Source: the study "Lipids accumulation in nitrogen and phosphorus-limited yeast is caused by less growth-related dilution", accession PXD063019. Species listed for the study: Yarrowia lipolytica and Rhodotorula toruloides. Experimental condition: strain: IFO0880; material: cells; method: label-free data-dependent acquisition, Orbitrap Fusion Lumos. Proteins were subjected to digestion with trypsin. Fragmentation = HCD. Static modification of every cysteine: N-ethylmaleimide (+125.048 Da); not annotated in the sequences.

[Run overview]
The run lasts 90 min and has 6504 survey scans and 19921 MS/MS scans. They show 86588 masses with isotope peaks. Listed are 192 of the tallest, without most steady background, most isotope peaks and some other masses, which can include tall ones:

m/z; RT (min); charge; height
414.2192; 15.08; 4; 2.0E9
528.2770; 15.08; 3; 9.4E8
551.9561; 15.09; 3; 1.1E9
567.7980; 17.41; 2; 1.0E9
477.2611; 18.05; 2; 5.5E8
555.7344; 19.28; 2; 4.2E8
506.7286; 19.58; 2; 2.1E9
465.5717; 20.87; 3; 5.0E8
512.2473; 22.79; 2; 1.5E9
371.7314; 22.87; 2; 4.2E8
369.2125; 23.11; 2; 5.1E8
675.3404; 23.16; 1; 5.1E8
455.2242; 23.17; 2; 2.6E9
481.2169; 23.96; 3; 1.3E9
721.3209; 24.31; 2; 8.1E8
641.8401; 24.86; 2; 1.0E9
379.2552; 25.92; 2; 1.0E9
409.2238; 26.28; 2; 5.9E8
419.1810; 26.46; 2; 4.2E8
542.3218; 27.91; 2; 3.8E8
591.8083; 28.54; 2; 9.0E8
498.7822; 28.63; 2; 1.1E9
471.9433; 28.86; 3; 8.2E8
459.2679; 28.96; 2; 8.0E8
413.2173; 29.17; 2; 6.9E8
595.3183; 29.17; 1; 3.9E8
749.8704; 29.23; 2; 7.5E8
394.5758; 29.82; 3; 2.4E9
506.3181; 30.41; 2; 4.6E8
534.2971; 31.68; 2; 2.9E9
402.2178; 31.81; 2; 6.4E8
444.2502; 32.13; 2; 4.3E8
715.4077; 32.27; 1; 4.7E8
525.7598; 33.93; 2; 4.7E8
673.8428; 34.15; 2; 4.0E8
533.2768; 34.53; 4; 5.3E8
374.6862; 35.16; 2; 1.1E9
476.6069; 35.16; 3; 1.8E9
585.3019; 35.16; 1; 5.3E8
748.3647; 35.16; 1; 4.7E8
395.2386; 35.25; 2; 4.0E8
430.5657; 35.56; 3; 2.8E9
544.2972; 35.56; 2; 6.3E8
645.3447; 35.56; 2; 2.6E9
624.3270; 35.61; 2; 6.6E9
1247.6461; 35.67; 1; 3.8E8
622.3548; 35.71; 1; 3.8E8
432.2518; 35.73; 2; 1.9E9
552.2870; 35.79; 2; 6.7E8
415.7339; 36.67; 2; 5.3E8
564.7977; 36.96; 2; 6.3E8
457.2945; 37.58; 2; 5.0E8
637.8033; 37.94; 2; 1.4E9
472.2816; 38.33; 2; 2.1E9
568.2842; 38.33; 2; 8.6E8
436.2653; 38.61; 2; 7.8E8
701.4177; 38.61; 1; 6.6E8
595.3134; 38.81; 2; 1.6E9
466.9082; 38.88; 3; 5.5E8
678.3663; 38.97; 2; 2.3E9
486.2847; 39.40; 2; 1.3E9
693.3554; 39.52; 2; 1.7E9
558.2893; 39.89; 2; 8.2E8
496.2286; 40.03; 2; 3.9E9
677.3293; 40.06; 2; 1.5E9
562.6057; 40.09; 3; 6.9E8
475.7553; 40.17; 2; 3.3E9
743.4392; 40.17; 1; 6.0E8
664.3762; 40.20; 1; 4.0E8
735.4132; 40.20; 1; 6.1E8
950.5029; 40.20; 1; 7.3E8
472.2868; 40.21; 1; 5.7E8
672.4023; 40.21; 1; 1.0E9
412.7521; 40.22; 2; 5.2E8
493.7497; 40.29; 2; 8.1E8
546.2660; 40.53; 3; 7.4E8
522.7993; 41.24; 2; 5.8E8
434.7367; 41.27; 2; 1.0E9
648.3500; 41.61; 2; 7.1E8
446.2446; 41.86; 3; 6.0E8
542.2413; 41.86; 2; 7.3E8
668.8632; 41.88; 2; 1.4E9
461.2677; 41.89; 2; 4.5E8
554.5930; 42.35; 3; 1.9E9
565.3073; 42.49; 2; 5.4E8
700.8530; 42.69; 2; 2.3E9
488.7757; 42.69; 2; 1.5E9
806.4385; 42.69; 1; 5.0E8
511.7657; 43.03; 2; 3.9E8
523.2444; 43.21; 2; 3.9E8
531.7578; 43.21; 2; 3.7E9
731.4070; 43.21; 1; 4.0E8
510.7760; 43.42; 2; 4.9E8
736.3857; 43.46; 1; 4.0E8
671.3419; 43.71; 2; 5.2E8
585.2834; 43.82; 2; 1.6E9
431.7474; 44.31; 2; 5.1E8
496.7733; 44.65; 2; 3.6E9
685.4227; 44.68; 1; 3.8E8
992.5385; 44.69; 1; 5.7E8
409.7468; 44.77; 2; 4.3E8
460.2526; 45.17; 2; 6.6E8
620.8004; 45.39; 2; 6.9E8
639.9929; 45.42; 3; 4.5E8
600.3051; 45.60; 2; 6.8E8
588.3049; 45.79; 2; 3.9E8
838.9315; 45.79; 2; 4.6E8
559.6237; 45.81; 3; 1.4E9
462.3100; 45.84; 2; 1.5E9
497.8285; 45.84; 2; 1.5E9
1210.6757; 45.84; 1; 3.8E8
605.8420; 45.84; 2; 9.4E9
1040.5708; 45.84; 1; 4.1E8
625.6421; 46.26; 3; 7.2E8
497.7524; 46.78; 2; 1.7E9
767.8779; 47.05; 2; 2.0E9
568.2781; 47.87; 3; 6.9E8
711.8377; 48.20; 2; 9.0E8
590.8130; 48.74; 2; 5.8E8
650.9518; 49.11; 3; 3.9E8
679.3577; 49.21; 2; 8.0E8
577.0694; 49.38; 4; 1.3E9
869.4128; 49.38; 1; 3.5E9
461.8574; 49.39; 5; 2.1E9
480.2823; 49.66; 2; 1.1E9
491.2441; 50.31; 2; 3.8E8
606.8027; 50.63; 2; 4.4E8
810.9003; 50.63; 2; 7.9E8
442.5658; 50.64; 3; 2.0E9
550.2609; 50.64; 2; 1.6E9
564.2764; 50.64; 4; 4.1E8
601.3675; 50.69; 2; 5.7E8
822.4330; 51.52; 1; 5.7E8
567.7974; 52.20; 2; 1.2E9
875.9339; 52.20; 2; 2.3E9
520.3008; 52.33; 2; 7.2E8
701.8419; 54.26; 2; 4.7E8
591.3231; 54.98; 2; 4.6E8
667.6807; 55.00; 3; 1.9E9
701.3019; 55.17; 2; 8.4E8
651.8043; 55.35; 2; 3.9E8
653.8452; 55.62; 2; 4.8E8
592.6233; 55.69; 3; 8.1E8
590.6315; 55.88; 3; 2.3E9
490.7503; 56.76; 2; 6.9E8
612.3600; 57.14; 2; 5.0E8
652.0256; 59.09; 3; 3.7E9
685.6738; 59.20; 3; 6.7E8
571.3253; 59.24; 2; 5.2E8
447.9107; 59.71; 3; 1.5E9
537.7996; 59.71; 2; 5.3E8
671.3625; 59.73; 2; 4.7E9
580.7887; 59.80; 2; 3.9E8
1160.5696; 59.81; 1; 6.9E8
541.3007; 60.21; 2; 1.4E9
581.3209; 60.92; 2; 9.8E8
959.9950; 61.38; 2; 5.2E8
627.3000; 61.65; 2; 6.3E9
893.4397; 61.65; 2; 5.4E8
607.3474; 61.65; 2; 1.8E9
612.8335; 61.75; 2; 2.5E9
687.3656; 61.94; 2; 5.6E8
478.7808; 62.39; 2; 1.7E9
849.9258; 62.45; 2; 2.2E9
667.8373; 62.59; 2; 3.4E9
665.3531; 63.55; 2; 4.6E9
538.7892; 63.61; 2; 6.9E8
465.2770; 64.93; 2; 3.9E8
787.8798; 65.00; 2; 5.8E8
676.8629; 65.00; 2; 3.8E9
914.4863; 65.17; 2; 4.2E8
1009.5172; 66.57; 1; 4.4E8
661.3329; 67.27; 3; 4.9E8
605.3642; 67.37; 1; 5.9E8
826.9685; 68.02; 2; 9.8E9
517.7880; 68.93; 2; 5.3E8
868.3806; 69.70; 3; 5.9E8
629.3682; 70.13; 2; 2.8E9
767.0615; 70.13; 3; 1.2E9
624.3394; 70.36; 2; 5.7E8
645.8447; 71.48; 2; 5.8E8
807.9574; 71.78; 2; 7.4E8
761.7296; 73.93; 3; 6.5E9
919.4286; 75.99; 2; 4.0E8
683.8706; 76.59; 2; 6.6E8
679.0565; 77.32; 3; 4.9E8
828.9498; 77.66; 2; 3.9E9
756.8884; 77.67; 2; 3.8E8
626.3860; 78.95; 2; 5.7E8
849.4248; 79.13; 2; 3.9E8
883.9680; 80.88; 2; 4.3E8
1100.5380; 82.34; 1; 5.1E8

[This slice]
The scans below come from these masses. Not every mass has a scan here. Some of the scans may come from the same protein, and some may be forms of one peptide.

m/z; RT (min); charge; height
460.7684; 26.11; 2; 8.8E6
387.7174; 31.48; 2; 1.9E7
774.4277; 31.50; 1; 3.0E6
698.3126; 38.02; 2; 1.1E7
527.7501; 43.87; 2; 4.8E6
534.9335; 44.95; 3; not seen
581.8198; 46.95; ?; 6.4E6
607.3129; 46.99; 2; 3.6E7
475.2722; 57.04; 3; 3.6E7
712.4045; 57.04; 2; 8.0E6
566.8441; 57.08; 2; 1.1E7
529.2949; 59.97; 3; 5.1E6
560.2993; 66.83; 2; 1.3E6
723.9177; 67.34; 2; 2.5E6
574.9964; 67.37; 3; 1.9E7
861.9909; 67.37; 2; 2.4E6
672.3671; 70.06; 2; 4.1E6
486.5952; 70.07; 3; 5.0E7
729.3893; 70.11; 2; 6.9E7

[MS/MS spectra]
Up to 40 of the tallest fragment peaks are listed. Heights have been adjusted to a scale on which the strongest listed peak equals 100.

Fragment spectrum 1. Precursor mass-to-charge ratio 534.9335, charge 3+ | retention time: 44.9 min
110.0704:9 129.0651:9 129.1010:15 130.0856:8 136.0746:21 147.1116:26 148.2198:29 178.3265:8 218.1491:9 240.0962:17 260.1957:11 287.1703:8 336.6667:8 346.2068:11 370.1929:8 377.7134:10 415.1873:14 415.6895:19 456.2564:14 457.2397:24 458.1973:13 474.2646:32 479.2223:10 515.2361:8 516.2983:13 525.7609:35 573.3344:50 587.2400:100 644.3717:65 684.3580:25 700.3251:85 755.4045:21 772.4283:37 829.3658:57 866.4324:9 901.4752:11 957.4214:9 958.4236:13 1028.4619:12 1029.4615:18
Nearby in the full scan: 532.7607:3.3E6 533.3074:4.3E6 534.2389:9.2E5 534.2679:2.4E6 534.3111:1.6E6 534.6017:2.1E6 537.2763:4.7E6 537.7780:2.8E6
Marked peaks: 147.1116 [y1], 218.1491 [y2], 346.2068 [y3], 474.2646 [y4], 573.3344 [y5], 287.1703 [y5++], 644.3717 [y6], 772.4283 [y7], 901.4752 [y8], 458.1973 [b4], 587.2400 [b5], 700.3251 [b6], 829.3658 [b7], 415.1873 [b7++], 957.4214 [b8], 1028.4619 [b9], 129.1010 [y1-H2O], 130.0856 [y1-NH3], 456.2564 [y4-H2O], 457.2397 [y4-NH3], 755.4045 [y7-NH3], 415.6895 [b7++ M+1], 958.4236 [b8 M+1], 1029.4615 [b9 M+1]
Putative IDs:
1) DRADELEQAVQQAK selected as M+2 (prob. 0.90)
From: BY PROTMAP: gi|472584788|gb|EMS22363.1| UDP-glucose:glycoprotein glucosyltransferase [Rhodosporidium toruloides NP11] gi|647401077|emb|CDR47046.1| RHTO0S13e05138g1_1 [Rhodosporidium toruloides] (FGENESH: predicted gene_18.98, A0A0K3CW64)

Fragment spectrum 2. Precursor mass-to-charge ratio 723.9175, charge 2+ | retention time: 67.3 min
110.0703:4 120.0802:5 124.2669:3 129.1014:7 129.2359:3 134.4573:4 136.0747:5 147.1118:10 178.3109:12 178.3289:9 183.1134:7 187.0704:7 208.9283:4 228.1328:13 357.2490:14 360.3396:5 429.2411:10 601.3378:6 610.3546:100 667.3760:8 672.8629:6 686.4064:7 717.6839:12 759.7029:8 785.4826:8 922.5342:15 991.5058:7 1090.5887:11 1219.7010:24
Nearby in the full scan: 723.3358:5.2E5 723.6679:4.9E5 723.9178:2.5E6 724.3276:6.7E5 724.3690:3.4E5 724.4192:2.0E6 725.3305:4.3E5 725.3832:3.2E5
Marked peaks: 147.1118 [y1], 357.2490 [y3], 686.4064 [y6], 785.4826 [y7], 922.5342 [y8], 1219.7010 [y11], 610.3546 [y11++], 667.3760 [y12++], 228.1328 [b2], 1090.5887 [b10], 129.1014 [y1-H2O], 110.0703 [immonium H]
Putative IDs:
1) LNPSLHVTEVPIK (prob. 0.99)
From: BY PROTMAP: gi|472584788|gb|EMS22363.1| UDP-glucose:glycoprotein glucosyltransferase [Rhodosporidium toruloides NP11] gi|647401077|emb|CDR47046.1| RHTO0S13e05138g1_1 [Rhodosporidium toruloides] (FGENESH: predicted gene_18.98, A0A0K3CW64)

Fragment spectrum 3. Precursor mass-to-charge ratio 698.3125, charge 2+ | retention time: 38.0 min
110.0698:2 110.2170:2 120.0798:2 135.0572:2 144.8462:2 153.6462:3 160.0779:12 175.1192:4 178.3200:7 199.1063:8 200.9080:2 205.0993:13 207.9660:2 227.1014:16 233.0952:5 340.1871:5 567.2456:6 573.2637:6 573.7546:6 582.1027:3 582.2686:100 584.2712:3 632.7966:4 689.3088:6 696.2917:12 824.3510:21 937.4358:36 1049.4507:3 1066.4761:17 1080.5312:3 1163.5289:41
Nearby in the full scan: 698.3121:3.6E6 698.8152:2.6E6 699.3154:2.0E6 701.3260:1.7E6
Marked peaks: 175.1192 [y1], 567.2456 [y4], 696.2917 [y5], 824.3510 [y6], 937.4358 [y7], 1066.4761 [y8], 1163.5289 [y9], 582.2686 [y9++], 632.7966 [y10++], 233.0952 [b2], 1049.4507 [y8-NH3], 573.2637 [y9-H2O++], 573.7546 [y9-NH3++], 205.0993 [a2], 689.3088 [precursor-H2O++], 199.1063 [int(TP)], 227.1014 [int(PE)], 340.1871 [int(PEL)]
Putative IDs:
1) MTPELQENYDR (prob. 0.99)
From: RNA methyltransferase (AAT19DRAFT_9542, A0A2T0A2J2)

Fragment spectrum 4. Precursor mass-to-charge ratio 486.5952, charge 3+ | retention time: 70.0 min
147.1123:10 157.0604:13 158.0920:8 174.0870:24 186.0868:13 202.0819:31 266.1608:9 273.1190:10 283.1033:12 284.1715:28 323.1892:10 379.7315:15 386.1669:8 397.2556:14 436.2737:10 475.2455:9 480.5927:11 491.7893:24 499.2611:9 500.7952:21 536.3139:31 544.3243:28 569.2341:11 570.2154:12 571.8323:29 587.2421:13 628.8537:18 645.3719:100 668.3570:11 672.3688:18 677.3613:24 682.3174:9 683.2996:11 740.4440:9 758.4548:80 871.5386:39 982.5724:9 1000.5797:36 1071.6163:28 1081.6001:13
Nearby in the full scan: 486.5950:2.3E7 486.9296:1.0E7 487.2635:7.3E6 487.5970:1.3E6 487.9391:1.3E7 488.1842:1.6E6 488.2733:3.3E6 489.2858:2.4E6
Marked peaks: 147.1123 [y1], 284.1715 [y2], 397.2556 [y3], 544.3243 [y4], 645.3719 [y5], 323.1892 [y5++], 758.4548 [y6], 379.7315 [y6++], 871.5386 [y7], 436.2737 [y7++], 1000.5797 [y8], 500.7952 [y8++], 1071.6163 [y9], 536.3139 [y9++], 571.8323 [y10++], 628.8537 [y11++], 672.3688 [y12++], 202.0819 [b2], 587.2421 [b6], 266.1608 [y2-H2O], 740.4440 [y6-H2O], 982.5724 [y8-H2O], 491.7893 [y8-H2O++], 569.2341 [b6-H2O], 570.2154 [b6-NH3], 682.3174 [b7-H2O], 683.2996 [b7-NH3], 174.0870 [a2], 480.5927 [precursor-H2O+++], 158.0920 [int(NA-CO)], 186.0868 [int(NA)], 273.1190 [int(SNA)], 386.1669 [int(NAAE)]
Putative IDs:
1) NSNAAEILTFLHK (prob. 0.99)
From: RHTO0S01e05116g1_1 (RHTO0S_01e05116g, A0A061ADQ5)

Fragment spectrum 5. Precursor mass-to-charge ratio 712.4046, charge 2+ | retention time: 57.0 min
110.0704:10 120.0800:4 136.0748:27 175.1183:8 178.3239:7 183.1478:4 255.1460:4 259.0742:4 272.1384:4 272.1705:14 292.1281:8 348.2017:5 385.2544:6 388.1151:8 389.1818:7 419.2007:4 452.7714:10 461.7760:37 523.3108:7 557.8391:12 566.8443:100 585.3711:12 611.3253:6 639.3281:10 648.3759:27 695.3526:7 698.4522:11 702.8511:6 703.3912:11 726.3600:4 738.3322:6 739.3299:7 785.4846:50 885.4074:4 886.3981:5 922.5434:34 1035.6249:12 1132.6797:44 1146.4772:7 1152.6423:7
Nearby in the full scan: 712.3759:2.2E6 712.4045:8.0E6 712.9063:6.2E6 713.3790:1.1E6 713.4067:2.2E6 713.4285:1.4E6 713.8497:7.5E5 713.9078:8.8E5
Marked peaks: 175.1183 [y1], 272.1705 [y2], 385.2544 [y3], 585.3711 [y5], 698.4522 [y6], 785.4846 [y7], 922.5434 [y8], 461.7760 [y8++], 1035.6249 [y9], 1132.6797 [y10], 566.8443 [y10++], 648.3759 [y11++], 292.1281 [b3], 389.1818 [b4], 639.3281 [b6], 726.3600 [b7], 1152.6423 [b11], 255.1460 [y2-NH3], 452.7714 [y8-H2O++], 557.8391 [y10-H2O++], 611.3253 [a6], 703.3912 [precursor-H2O++], 348.2017 [int(PLH)], 110.0704 [immonium H], 136.0748 [immonium Y]
Putative IDs:
1) GAYPLHSITVIPR (prob. 0.99)
From: Thioredoxin (Rt10032_c08g3645, A0A511KGX9)

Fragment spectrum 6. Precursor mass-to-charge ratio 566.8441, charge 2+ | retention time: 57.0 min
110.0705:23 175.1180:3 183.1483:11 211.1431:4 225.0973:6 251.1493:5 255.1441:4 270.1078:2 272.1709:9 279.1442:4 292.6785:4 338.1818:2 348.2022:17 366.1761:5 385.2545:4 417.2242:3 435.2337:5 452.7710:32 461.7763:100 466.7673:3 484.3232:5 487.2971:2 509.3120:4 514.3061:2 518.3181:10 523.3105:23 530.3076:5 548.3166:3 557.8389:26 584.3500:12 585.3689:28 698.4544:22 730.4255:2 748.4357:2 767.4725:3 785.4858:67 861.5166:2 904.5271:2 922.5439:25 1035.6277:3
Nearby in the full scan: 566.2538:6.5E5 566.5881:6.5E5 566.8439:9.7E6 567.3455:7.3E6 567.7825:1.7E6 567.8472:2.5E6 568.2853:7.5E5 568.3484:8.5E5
Relative to scan 5, the neutral mass is about 291.12 Da lighter. Recurring here: scan 5's y2, y3, y5, y6, y7, y8, y8++ and y9. Shifted by that mass: that scan's b6 to 348.2022 (b3 here), b7 to 435.2337 (b4 here), b11 to 861.5166 (b8 here).
Marked peaks: 175.1180 [y1], 272.1709 [y2], 385.2545 [y3], 484.3232 [y4], 585.3689 [y5], 698.4544 [y6], 785.4858 [y7], 922.5439 [y8], 461.7763 [y8++], 1035.6277 [y9], 518.3181 [y9++], 211.1431 [b2], 348.2022 [b3], 435.2337 [b4], 548.3166 [b5], 748.4357 [b7], 861.5166 [b8], 255.1441 [y2-NH3], 767.4725 [y7-H2O], 904.5271 [y8-H2O], 452.7710 [y8-H2O++], 509.3120 [y9-H2O++], 417.2242 [b4-H2O], 530.3076 [b5-H2O], 730.4255 [b7-H2O], 183.1483 [a2], 557.8389 [precursor-H2O++], 225.0973 [int(HS)], 251.1493 [int(LH)], 338.1818 [int(LHS)], 110.0705 [immonium H]
Putative IDs:
1) PLHSITVIPR (prob. 0.99)
From: Thioredoxin (Rt10032_c08g3645, A0A511KGX9)

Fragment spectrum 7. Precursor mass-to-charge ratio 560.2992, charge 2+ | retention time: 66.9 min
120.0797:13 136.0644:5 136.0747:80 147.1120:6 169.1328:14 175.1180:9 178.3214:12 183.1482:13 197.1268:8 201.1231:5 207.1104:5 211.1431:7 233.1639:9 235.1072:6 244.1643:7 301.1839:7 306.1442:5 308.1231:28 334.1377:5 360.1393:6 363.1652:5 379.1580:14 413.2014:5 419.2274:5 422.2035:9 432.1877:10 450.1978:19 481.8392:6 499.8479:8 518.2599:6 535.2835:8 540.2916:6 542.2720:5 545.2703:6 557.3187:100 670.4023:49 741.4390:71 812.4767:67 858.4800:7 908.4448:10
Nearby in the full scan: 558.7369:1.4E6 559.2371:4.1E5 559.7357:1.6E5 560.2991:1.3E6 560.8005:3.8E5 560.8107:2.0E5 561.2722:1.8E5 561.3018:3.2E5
Marked peaks: 175.1180 [y1], 557.3187 [y4], 670.4023 [y5], 741.4390 [y6], 812.4767 [y7], 308.1231 [b3], 379.1580 [b4], 450.1978 [b5], 540.2916 [y4-NH3], 432.1877 [b5-H2O], 545.2703 [b6-H2O], 422.2035 [a5], 183.1482 [int(LP-CO)], 207.1104 [int(YA-CO)], 211.1431 [int(LP)], 235.1072 [int(YA)], 306.1442 [int(YAA)], 363.1652 [int(GYAA)], 419.2274 [int(YAAL)], 136.0747 [immonium Y]
Putative IDs:
1) SGYAALPWVR (prob. 0.99)
From: RHTO0S01e05116g1_1 (RHTO0S_01e05116g, A0A061ADQ5)

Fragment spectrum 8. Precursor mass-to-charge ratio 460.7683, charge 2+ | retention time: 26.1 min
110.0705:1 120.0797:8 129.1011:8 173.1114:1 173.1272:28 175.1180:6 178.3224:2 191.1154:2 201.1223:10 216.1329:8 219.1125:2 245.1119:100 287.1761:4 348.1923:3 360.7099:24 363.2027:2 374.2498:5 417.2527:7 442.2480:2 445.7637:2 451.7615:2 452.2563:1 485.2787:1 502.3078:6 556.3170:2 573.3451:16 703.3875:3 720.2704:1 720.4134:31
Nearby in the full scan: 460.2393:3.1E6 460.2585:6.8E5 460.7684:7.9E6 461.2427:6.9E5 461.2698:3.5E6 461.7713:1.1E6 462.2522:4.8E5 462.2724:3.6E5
Marked peaks: 175.1180 [y1], 573.3451 [y4], 287.1761 [y4++], 720.4134 [y5], 360.7099 [y5++], 201.1223 [b2], 348.1923 [b3], 556.3170 [y4-NH3], 703.3875 [y5-NH3], 173.1272 [a2], 451.7615 [precursor-H2O++], 452.2563 [precursor-NH3++], 120.0797 [immonium F]
Putative IDs:
1) SLFRLER (prob. 0.55)
From: Uncharacterized protein (AAT19DRAFT_16166, A0A2T0A5X0), if the peptide is right

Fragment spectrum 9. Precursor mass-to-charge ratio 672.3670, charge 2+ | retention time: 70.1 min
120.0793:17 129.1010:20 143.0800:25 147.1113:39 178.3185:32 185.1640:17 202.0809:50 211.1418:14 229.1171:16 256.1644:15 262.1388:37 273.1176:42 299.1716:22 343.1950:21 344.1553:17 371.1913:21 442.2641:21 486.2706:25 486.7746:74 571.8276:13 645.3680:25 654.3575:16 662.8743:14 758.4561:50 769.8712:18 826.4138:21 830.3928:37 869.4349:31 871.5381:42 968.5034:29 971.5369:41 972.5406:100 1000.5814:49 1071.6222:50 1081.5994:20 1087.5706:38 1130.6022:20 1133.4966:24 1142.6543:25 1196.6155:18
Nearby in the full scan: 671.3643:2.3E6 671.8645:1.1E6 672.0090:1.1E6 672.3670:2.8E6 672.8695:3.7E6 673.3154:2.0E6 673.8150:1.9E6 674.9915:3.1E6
Relative to scan 4, the neutral mass is about 114.04 Da lighter. Shared peaks include scan 4's y1, y5, y6, y7, y8, y9 and y10++.
Marked peaks: 147.1113 [y1], 645.3680 [y5], 758.4561 [y6], 871.5381 [y7], 1000.5814 [y8], 1071.6222 [y9], 1142.6543 [y10], 571.8276 [y10++], 202.0809 [b2], 273.1176 [b3], 344.1553 [b4], 129.1010 [y1-H2O], 120.0793 [immonium F]
Putative IDs:
1) SNAAEILTFLHK (prob. 0.99)
From: RHTO0S01e05116g1_1 (RHTO0S_01e05116g, A0A061ADQ5)

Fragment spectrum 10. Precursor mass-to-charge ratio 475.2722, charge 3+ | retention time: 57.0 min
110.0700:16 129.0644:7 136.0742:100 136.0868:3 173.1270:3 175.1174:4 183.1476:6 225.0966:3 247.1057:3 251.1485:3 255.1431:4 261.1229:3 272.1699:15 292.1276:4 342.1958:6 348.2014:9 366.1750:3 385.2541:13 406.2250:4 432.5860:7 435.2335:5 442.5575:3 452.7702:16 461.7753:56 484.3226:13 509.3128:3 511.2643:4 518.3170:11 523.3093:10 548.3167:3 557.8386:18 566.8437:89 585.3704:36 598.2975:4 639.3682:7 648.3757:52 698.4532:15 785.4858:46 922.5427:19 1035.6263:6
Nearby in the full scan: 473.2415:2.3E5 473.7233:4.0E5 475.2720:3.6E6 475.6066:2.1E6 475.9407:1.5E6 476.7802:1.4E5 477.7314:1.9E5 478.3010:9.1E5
Same neutral mass as scan 5, at another charge and at about the same time. Shared peaks include scan 5's y5, y6, y7, y8, y8++, y9, y10++ and y11++.
Marked peaks: 175.1174 [y1], 272.1699 [y2], 385.2541 [y3], 484.3226 [y4], 585.3704 [y5], 698.4532 [y6], 785.4858 [y7], 922.5427 [y8], 461.7753 [y8++], 1035.6263 [y9], 518.3170 [y9++], 566.8437 [y10++], 648.3757 [y11++], 432.5860 [y11+++], 129.0644 [b2], 292.1276 [b3], 255.1431 [y2-NH3], 452.7702 [y8-H2O++], 509.3128 [y9-H2O++], 557.8386 [y10-H2O++], 639.3682 [y11-H2O++], 225.0966 [int(HS)], 251.1485 [int(LH)], 261.1229 [int(YP)], 348.2014 [int(PLH)], 435.2335 [int(PLHS)], 511.2643 [int(YPLH)], 548.3167 [int(PLHSI)], 110.0700 [immonium H], 136.0742 [immonium Y]
Putative IDs:
1) GAYPLHSITVIPR (prob. 0.99)
From: Thioredoxin (Rt10032_c08g3645, A0A511KGX9)

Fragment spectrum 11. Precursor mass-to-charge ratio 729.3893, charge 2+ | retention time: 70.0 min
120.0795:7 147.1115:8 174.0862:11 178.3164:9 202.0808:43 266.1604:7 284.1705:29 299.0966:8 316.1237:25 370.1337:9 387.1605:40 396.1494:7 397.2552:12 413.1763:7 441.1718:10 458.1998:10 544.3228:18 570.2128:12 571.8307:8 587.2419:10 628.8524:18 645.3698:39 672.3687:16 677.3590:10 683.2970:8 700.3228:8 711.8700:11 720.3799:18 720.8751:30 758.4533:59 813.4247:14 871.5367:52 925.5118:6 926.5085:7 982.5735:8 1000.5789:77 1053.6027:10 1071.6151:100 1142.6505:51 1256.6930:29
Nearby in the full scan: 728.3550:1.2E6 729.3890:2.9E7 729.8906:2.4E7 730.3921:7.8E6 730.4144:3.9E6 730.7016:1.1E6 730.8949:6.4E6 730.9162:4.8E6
Same neutral mass as scan 4, in a different charge state and at about the same time. The peaks in common include that scan's y5, y6, y7, y8, y9, y10++, y11++ and y12++.
Marked peaks: 147.1115 [y1], 284.1705 [y2], 397.2552 [y3], 544.3228 [y4], 645.3698 [y5], 758.4533 [y6], 871.5367 [y7], 1000.5789 [y8], 1071.6151 [y9], 1142.6505 [y10], 571.8307 [y10++], 1256.6930 [y11], 628.8524 [y11++], 672.3687 [y12++], 202.0808 [b2], 316.1237 [b3], 387.1605 [b4], 458.1998 [b5], 587.2419 [b6], 700.3228 [b7], 266.1604 [y2-H2O], 982.5735 [y8-H2O], 1053.6027 [y9-H2O], 299.0966 [b3-NH3], 370.1337 [b4-NH3], 441.1718 [b5-NH3], 570.2128 [b6-NH3], 683.2970 [b7-NH3], 174.0862 [a2], 720.3799 [precursor-H2O++], 720.8751 [precursor-NH3++], 120.0795 [immonium F]
Putative IDs:
1) NSNAAEILTFLHK (prob. 0.99)
From: RHTO0S01e05116g1_1 (RHTO0S_01e05116g, A0A061ADQ5)

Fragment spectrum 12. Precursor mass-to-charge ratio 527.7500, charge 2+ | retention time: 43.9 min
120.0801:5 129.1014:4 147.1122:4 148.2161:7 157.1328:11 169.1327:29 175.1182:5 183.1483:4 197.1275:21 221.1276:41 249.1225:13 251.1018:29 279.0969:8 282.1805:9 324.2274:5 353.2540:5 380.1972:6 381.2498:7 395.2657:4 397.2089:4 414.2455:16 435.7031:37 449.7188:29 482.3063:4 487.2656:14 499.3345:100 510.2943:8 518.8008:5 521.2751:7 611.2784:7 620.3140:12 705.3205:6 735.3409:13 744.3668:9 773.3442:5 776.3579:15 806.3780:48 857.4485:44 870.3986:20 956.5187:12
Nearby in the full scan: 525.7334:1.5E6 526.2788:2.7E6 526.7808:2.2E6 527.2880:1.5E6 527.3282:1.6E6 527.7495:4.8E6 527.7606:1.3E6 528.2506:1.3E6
Marked peaks: 175.1182 [y1], 620.3140 [y5], 735.3409 [y6], 806.3780 [y7], 249.1225 [b2], 221.1276 [a2], 120.0801 [immonium F]
Putative IDs:
1) TFADTAWSR (prob. 0.85)
From: RNA methyltransferase (AAT19DRAFT_9542, A0A2T0A2J2)

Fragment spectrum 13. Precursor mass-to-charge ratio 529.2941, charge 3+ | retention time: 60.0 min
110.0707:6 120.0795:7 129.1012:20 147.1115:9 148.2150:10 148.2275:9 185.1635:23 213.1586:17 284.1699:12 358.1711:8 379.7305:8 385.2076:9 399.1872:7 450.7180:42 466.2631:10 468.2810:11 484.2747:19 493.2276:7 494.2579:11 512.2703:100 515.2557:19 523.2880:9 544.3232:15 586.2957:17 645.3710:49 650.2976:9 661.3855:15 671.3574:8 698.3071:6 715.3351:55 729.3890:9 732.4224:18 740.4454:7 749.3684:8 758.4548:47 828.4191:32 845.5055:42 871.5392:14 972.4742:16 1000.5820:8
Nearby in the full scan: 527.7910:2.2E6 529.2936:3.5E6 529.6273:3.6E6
Against scan 11, this peptide measures about 128.10 Da heavier. Recurring here: scan 11's y1, y2, y4, y5, y6, y7 and y8. Shifted by that mass: that scan's b4 to 515.2557 (b5 here), b5 to 586.2957 (b6 here), b6 to 715.3351 (b7 here), b7 to 828.4191 (b8 here).
Marked peaks: 147.1115 [y1], 284.1699 [y2], 544.3232 [y4], 645.3710 [y5], 758.4548 [y6], 379.7305 [y6++], 871.5392 [y7], 1000.5820 [y8], 729.3890 [y13++], 515.2557 [b5], 586.2957 [b6], 715.3351 [b7], 358.1711 [b7++], 828.4191 [b8], 129.1012 [y1-H2O], 740.4454 [y6-H2O], 698.3071 [b7-NH3], 523.2880 [precursor-H2O+++], 385.2076 [int(AAEI)], 110.0707 [immonium H], 120.0795 [immonium F]
Putative IDs:
1) KNSNAAEILTFLHK (prob. 0.99)
From: RHTO0S01e05116g1_1 (RHTO0S_01e05116g, A0A061ADQ5)

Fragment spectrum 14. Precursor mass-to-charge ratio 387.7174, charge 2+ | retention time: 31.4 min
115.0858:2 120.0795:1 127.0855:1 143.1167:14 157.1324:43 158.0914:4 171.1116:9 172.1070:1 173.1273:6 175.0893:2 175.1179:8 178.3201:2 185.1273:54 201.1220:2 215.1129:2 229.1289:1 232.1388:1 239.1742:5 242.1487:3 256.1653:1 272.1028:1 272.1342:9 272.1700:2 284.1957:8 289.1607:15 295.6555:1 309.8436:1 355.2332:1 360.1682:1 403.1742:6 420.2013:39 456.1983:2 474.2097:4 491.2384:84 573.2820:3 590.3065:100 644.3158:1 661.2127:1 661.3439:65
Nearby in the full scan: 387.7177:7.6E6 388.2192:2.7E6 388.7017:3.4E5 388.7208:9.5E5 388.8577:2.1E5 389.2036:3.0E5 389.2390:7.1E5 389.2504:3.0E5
Marked peaks: 175.1179 [y1], 232.1388 [y2], 289.1607 [y3], 420.2013 [y4], 491.2384 [y5], 590.3065 [y6], 295.6555 [y6++], 661.3439 [y7], 185.1273 [b2], 284.1957 [b3], 355.2332 [b4], 158.0914 [y1-NH3], 215.1129 [y2-NH3], 272.1342 [y3-NH3], 403.1742 [y4-NH3], 474.2097 [y5-NH3], 573.2820 [y6-NH3], 644.3158 [y7-NH3], 157.1324 [a2], 143.1167 [int(AV-CO)], 171.1116 [int(AV)], 242.1487 [int(AVA)]
Putative IDs:
1) IAVAMGGR (prob. 0.99)
From: Thioredoxin (Rt10032_c08g3645, A0A511KGX9)

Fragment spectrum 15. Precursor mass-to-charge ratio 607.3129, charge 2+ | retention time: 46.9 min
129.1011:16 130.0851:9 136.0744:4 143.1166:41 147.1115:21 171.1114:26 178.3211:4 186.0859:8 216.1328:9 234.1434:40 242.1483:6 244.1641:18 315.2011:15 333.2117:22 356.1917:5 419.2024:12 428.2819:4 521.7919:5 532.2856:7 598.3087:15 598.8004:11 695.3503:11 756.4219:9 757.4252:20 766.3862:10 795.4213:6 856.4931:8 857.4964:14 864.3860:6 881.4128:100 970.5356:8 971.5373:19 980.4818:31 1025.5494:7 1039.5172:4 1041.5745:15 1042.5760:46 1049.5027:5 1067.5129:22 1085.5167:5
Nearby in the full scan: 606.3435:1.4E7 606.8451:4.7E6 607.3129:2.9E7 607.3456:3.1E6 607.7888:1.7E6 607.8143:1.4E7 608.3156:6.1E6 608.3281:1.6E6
Marked peaks: 147.1115 [y1], 234.1434 [y2], 333.2117 [y3], 795.4213 [y7], 419.2024 [b3], 532.2856 [b4], 695.3503 [b5], 766.3862 [b6], 881.4128 [b7], 980.4818 [b8], 1067.5129 [b9], 129.1011 [y1-H2O], 130.0851 [y1-NH3], 216.1328 [y2-H2O], 315.2011 [y3-H2O], 864.3860 [b7-NH3], 1049.5027 [b9-H2O], 1039.5172 [a9], 598.3087 [precursor-H2O++], 598.8004 [precursor-NH3++], 136.0744 [immonium Y]
Putative IDs:
1) RFDIYADVSK (prob. 0.99)
From: FGENESH: predicted gene_6.393 protein (FGENESH: predicted gene_6.393, A0A0K3CGF0)
Probable co-eluting peptide: AVANVNDVIAPK (2+), giving 171.1114 [b2], 242.1483 [b3], 244.1641 [y2], 356.1917 [b4], 428.2819 [y4], 756.4219 [y7]

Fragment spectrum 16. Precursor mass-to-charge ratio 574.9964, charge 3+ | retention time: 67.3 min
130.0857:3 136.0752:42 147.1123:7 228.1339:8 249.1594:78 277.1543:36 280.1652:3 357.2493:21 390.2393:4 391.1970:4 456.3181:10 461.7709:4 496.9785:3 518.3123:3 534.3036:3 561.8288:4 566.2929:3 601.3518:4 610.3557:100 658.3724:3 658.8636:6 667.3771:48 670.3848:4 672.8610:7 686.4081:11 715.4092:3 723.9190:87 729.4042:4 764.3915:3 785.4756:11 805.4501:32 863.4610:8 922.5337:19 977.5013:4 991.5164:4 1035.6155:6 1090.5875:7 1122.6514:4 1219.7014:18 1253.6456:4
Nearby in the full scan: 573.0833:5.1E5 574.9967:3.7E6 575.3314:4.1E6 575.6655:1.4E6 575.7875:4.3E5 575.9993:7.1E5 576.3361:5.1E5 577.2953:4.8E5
Relative to scan 2, the neutral mass is about 276.15 Da heavier. The two peak together, so the shorter may have broken off the longer in the ion source. Recurring here: that scan's y1, y3, y6, y7, y8, y11, y11++ and y12++.
Marked peaks: 147.1123 [y1], 357.2493 [y3], 456.3181 [y4], 686.4081 [y6], 785.4756 [y7], 922.5337 [y8], 461.7709 [y8++], 1035.6155 [y9], 518.3123 [y9++], 1122.6514 [y10], 561.8288 [y10++], 1219.7014 [y11], 610.3557 [y11++], 667.3771 [y12++], 723.9190 [y13++], 805.4501 [y14++], 277.1543 [b2], 390.2393 [b3], 130.0857 [y1-NH3], 601.3518 [y11-H2O++], 658.3724 [y12-H2O++], 658.8636 [y12-NH3++], 715.4092 [y13-NH3++], 249.1594 [a2], 228.1339 [int(LN)], 391.1970 [int(YLN)], 534.3036 [int(PSLHV)], 136.0752 [immonium Y]
Putative IDs:
1) LYLNPSLHVTEVPIK (prob. 0.99)
From: BY PROTMAP: gi|472584788|gb|EMS22363.1| UDP-glucose:glycoprotein glucosyltransferase [Rhodosporidium toruloides NP11] gi|647401077|emb|CDR47046.1| RHTO0S13e05138g1_1 [Rhodosporidium toruloides] (FGENESH: predicted gene_18.98, A0A0K3CW64)

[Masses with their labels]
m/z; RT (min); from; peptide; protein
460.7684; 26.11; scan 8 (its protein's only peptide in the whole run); SLFRLER (uncertain); Uncharacterized protein (A0A2T0A5X0), if the peptide is right (rests on one peptide)
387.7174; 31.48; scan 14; IAVAMGGR; Thioredoxin (A0A511KGX9)
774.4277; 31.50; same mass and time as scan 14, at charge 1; IAVAMGGR; Thioredoxin (A0A511KGX9)
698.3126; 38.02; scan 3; MTPELQENYDR; RNA methyltransferase (A0A2T0A2J2)
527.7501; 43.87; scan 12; TFADTAWSR; RNA methyltransferase (A0A2T0A2J2)
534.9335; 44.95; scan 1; DRADELEQAVQQAK selected as M+2; BY PROTMAP: gi|472584788|gb|EMS22363.1| UDP-glucose:glycoprotein glucosyltransferase [Rhodosporidium toruloides NP11] gi|647401077|emb|CDR47046.1| RHTO0S13e05138g1_1 [Rhodosporidium toruloides] (A0A0K3CW64)
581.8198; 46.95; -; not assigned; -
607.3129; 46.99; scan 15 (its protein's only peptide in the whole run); RFDIYADVSK; FGENESH: predicted gene_6.393 protein (A0A0K3CGF0) (rests on one peptide)
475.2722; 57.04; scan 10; GAYPLHSITVIPR; Thioredoxin (A0A511KGX9)
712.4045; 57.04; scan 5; GAYPLHSITVIPR; Thioredoxin (A0A511KGX9)
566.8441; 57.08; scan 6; PLHSITVIPR; Thioredoxin (A0A511KGX9)
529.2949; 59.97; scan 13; KNSNAAEILTFLHK; RHTO0S01e05116g1_1 (A0A061ADQ5)
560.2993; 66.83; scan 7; SGYAALPWVR; RHTO0S01e05116g1_1 (A0A061ADQ5)
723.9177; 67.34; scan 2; LNPSLHVTEVPIK; BY PROTMAP: gi|472584788|gb|EMS22363.1| UDP-glucose:glycoprotein glucosyltransferase [Rhodosporidium toruloides NP11] gi|647401077|emb|CDR47046.1| RHTO0S13e05138g1_1 [Rhodosporidium toruloides] (A0A0K3CW64)
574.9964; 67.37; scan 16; LYLNPSLHVTEVPIK; BY PROTMAP: gi|472584788|gb|EMS22363.1| UDP-glucose:glycoprotein glucosyltransferase [Rhodosporidium toruloides NP11] gi|647401077|emb|CDR47046.1| RHTO0S13e05138g1_1 [Rhodosporidium toruloides] (A0A0K3CW64)
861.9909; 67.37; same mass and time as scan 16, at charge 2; LYLNPSLHVTEVPIK; BY PROTMAP: gi|472584788|gb|EMS22363.1| UDP-glucose:glycoprotein glucosyltransferase [Rhodosporidium toruloides NP11] gi|647401077|emb|CDR47046.1| RHTO0S13e05138g1_1 [Rhodosporidium toruloides] (A0A0K3CW64)
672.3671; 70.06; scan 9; SNAAEILTFLHK; RHTO0S01e05116g1_1 (A0A061ADQ5)
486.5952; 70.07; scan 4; NSNAAEILTFLHK; RHTO0S01e05116g1_1 (A0A061ADQ5)
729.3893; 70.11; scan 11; NSNAAEILTFLHK; RHTO0S01e05116g1_1 (A0A061ADQ5)

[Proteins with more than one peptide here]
- Scans 1, 2 and 16: 3 peptides of BY PROTMAP: gi|472584788|gb|EMS22363.1| UDP-glucose:glycoprotein glucosyltransferase [Rhodosporidium toruloides NP11] gi|647401077|emb|CDR47046.1| RHTO0S13e05138g1_1 [Rhodosporidium toruloides] (FGENESH: predicted gene_18.98, A0A0K3CW64). These scans cover residues 1104-1118 and 1650-1663 of its 1693 residues.
- Scans 3 and 12: 2 peptides of RNA methyltransferase (AAT19DRAFT_9542, A0A2T0A2J2). These scans cover residues 139-147 and 319-329 of its 388 residues.
- Scans 4, 7, 9, 11 and 13: 4 peptides of RHTO0S01e05116g1_1 (RHTO0S_01e05116g, A0A061ADQ5). These scans cover residues 75-88 and 403-412 of its 439 residues.
- Scans 5, 6, 10 and 14: 3 peptides of Thioredoxin (Rt10032_c08g3645, A0A511KGX9). These scans cover residues 794-806 and 833-840 of its 961 residues.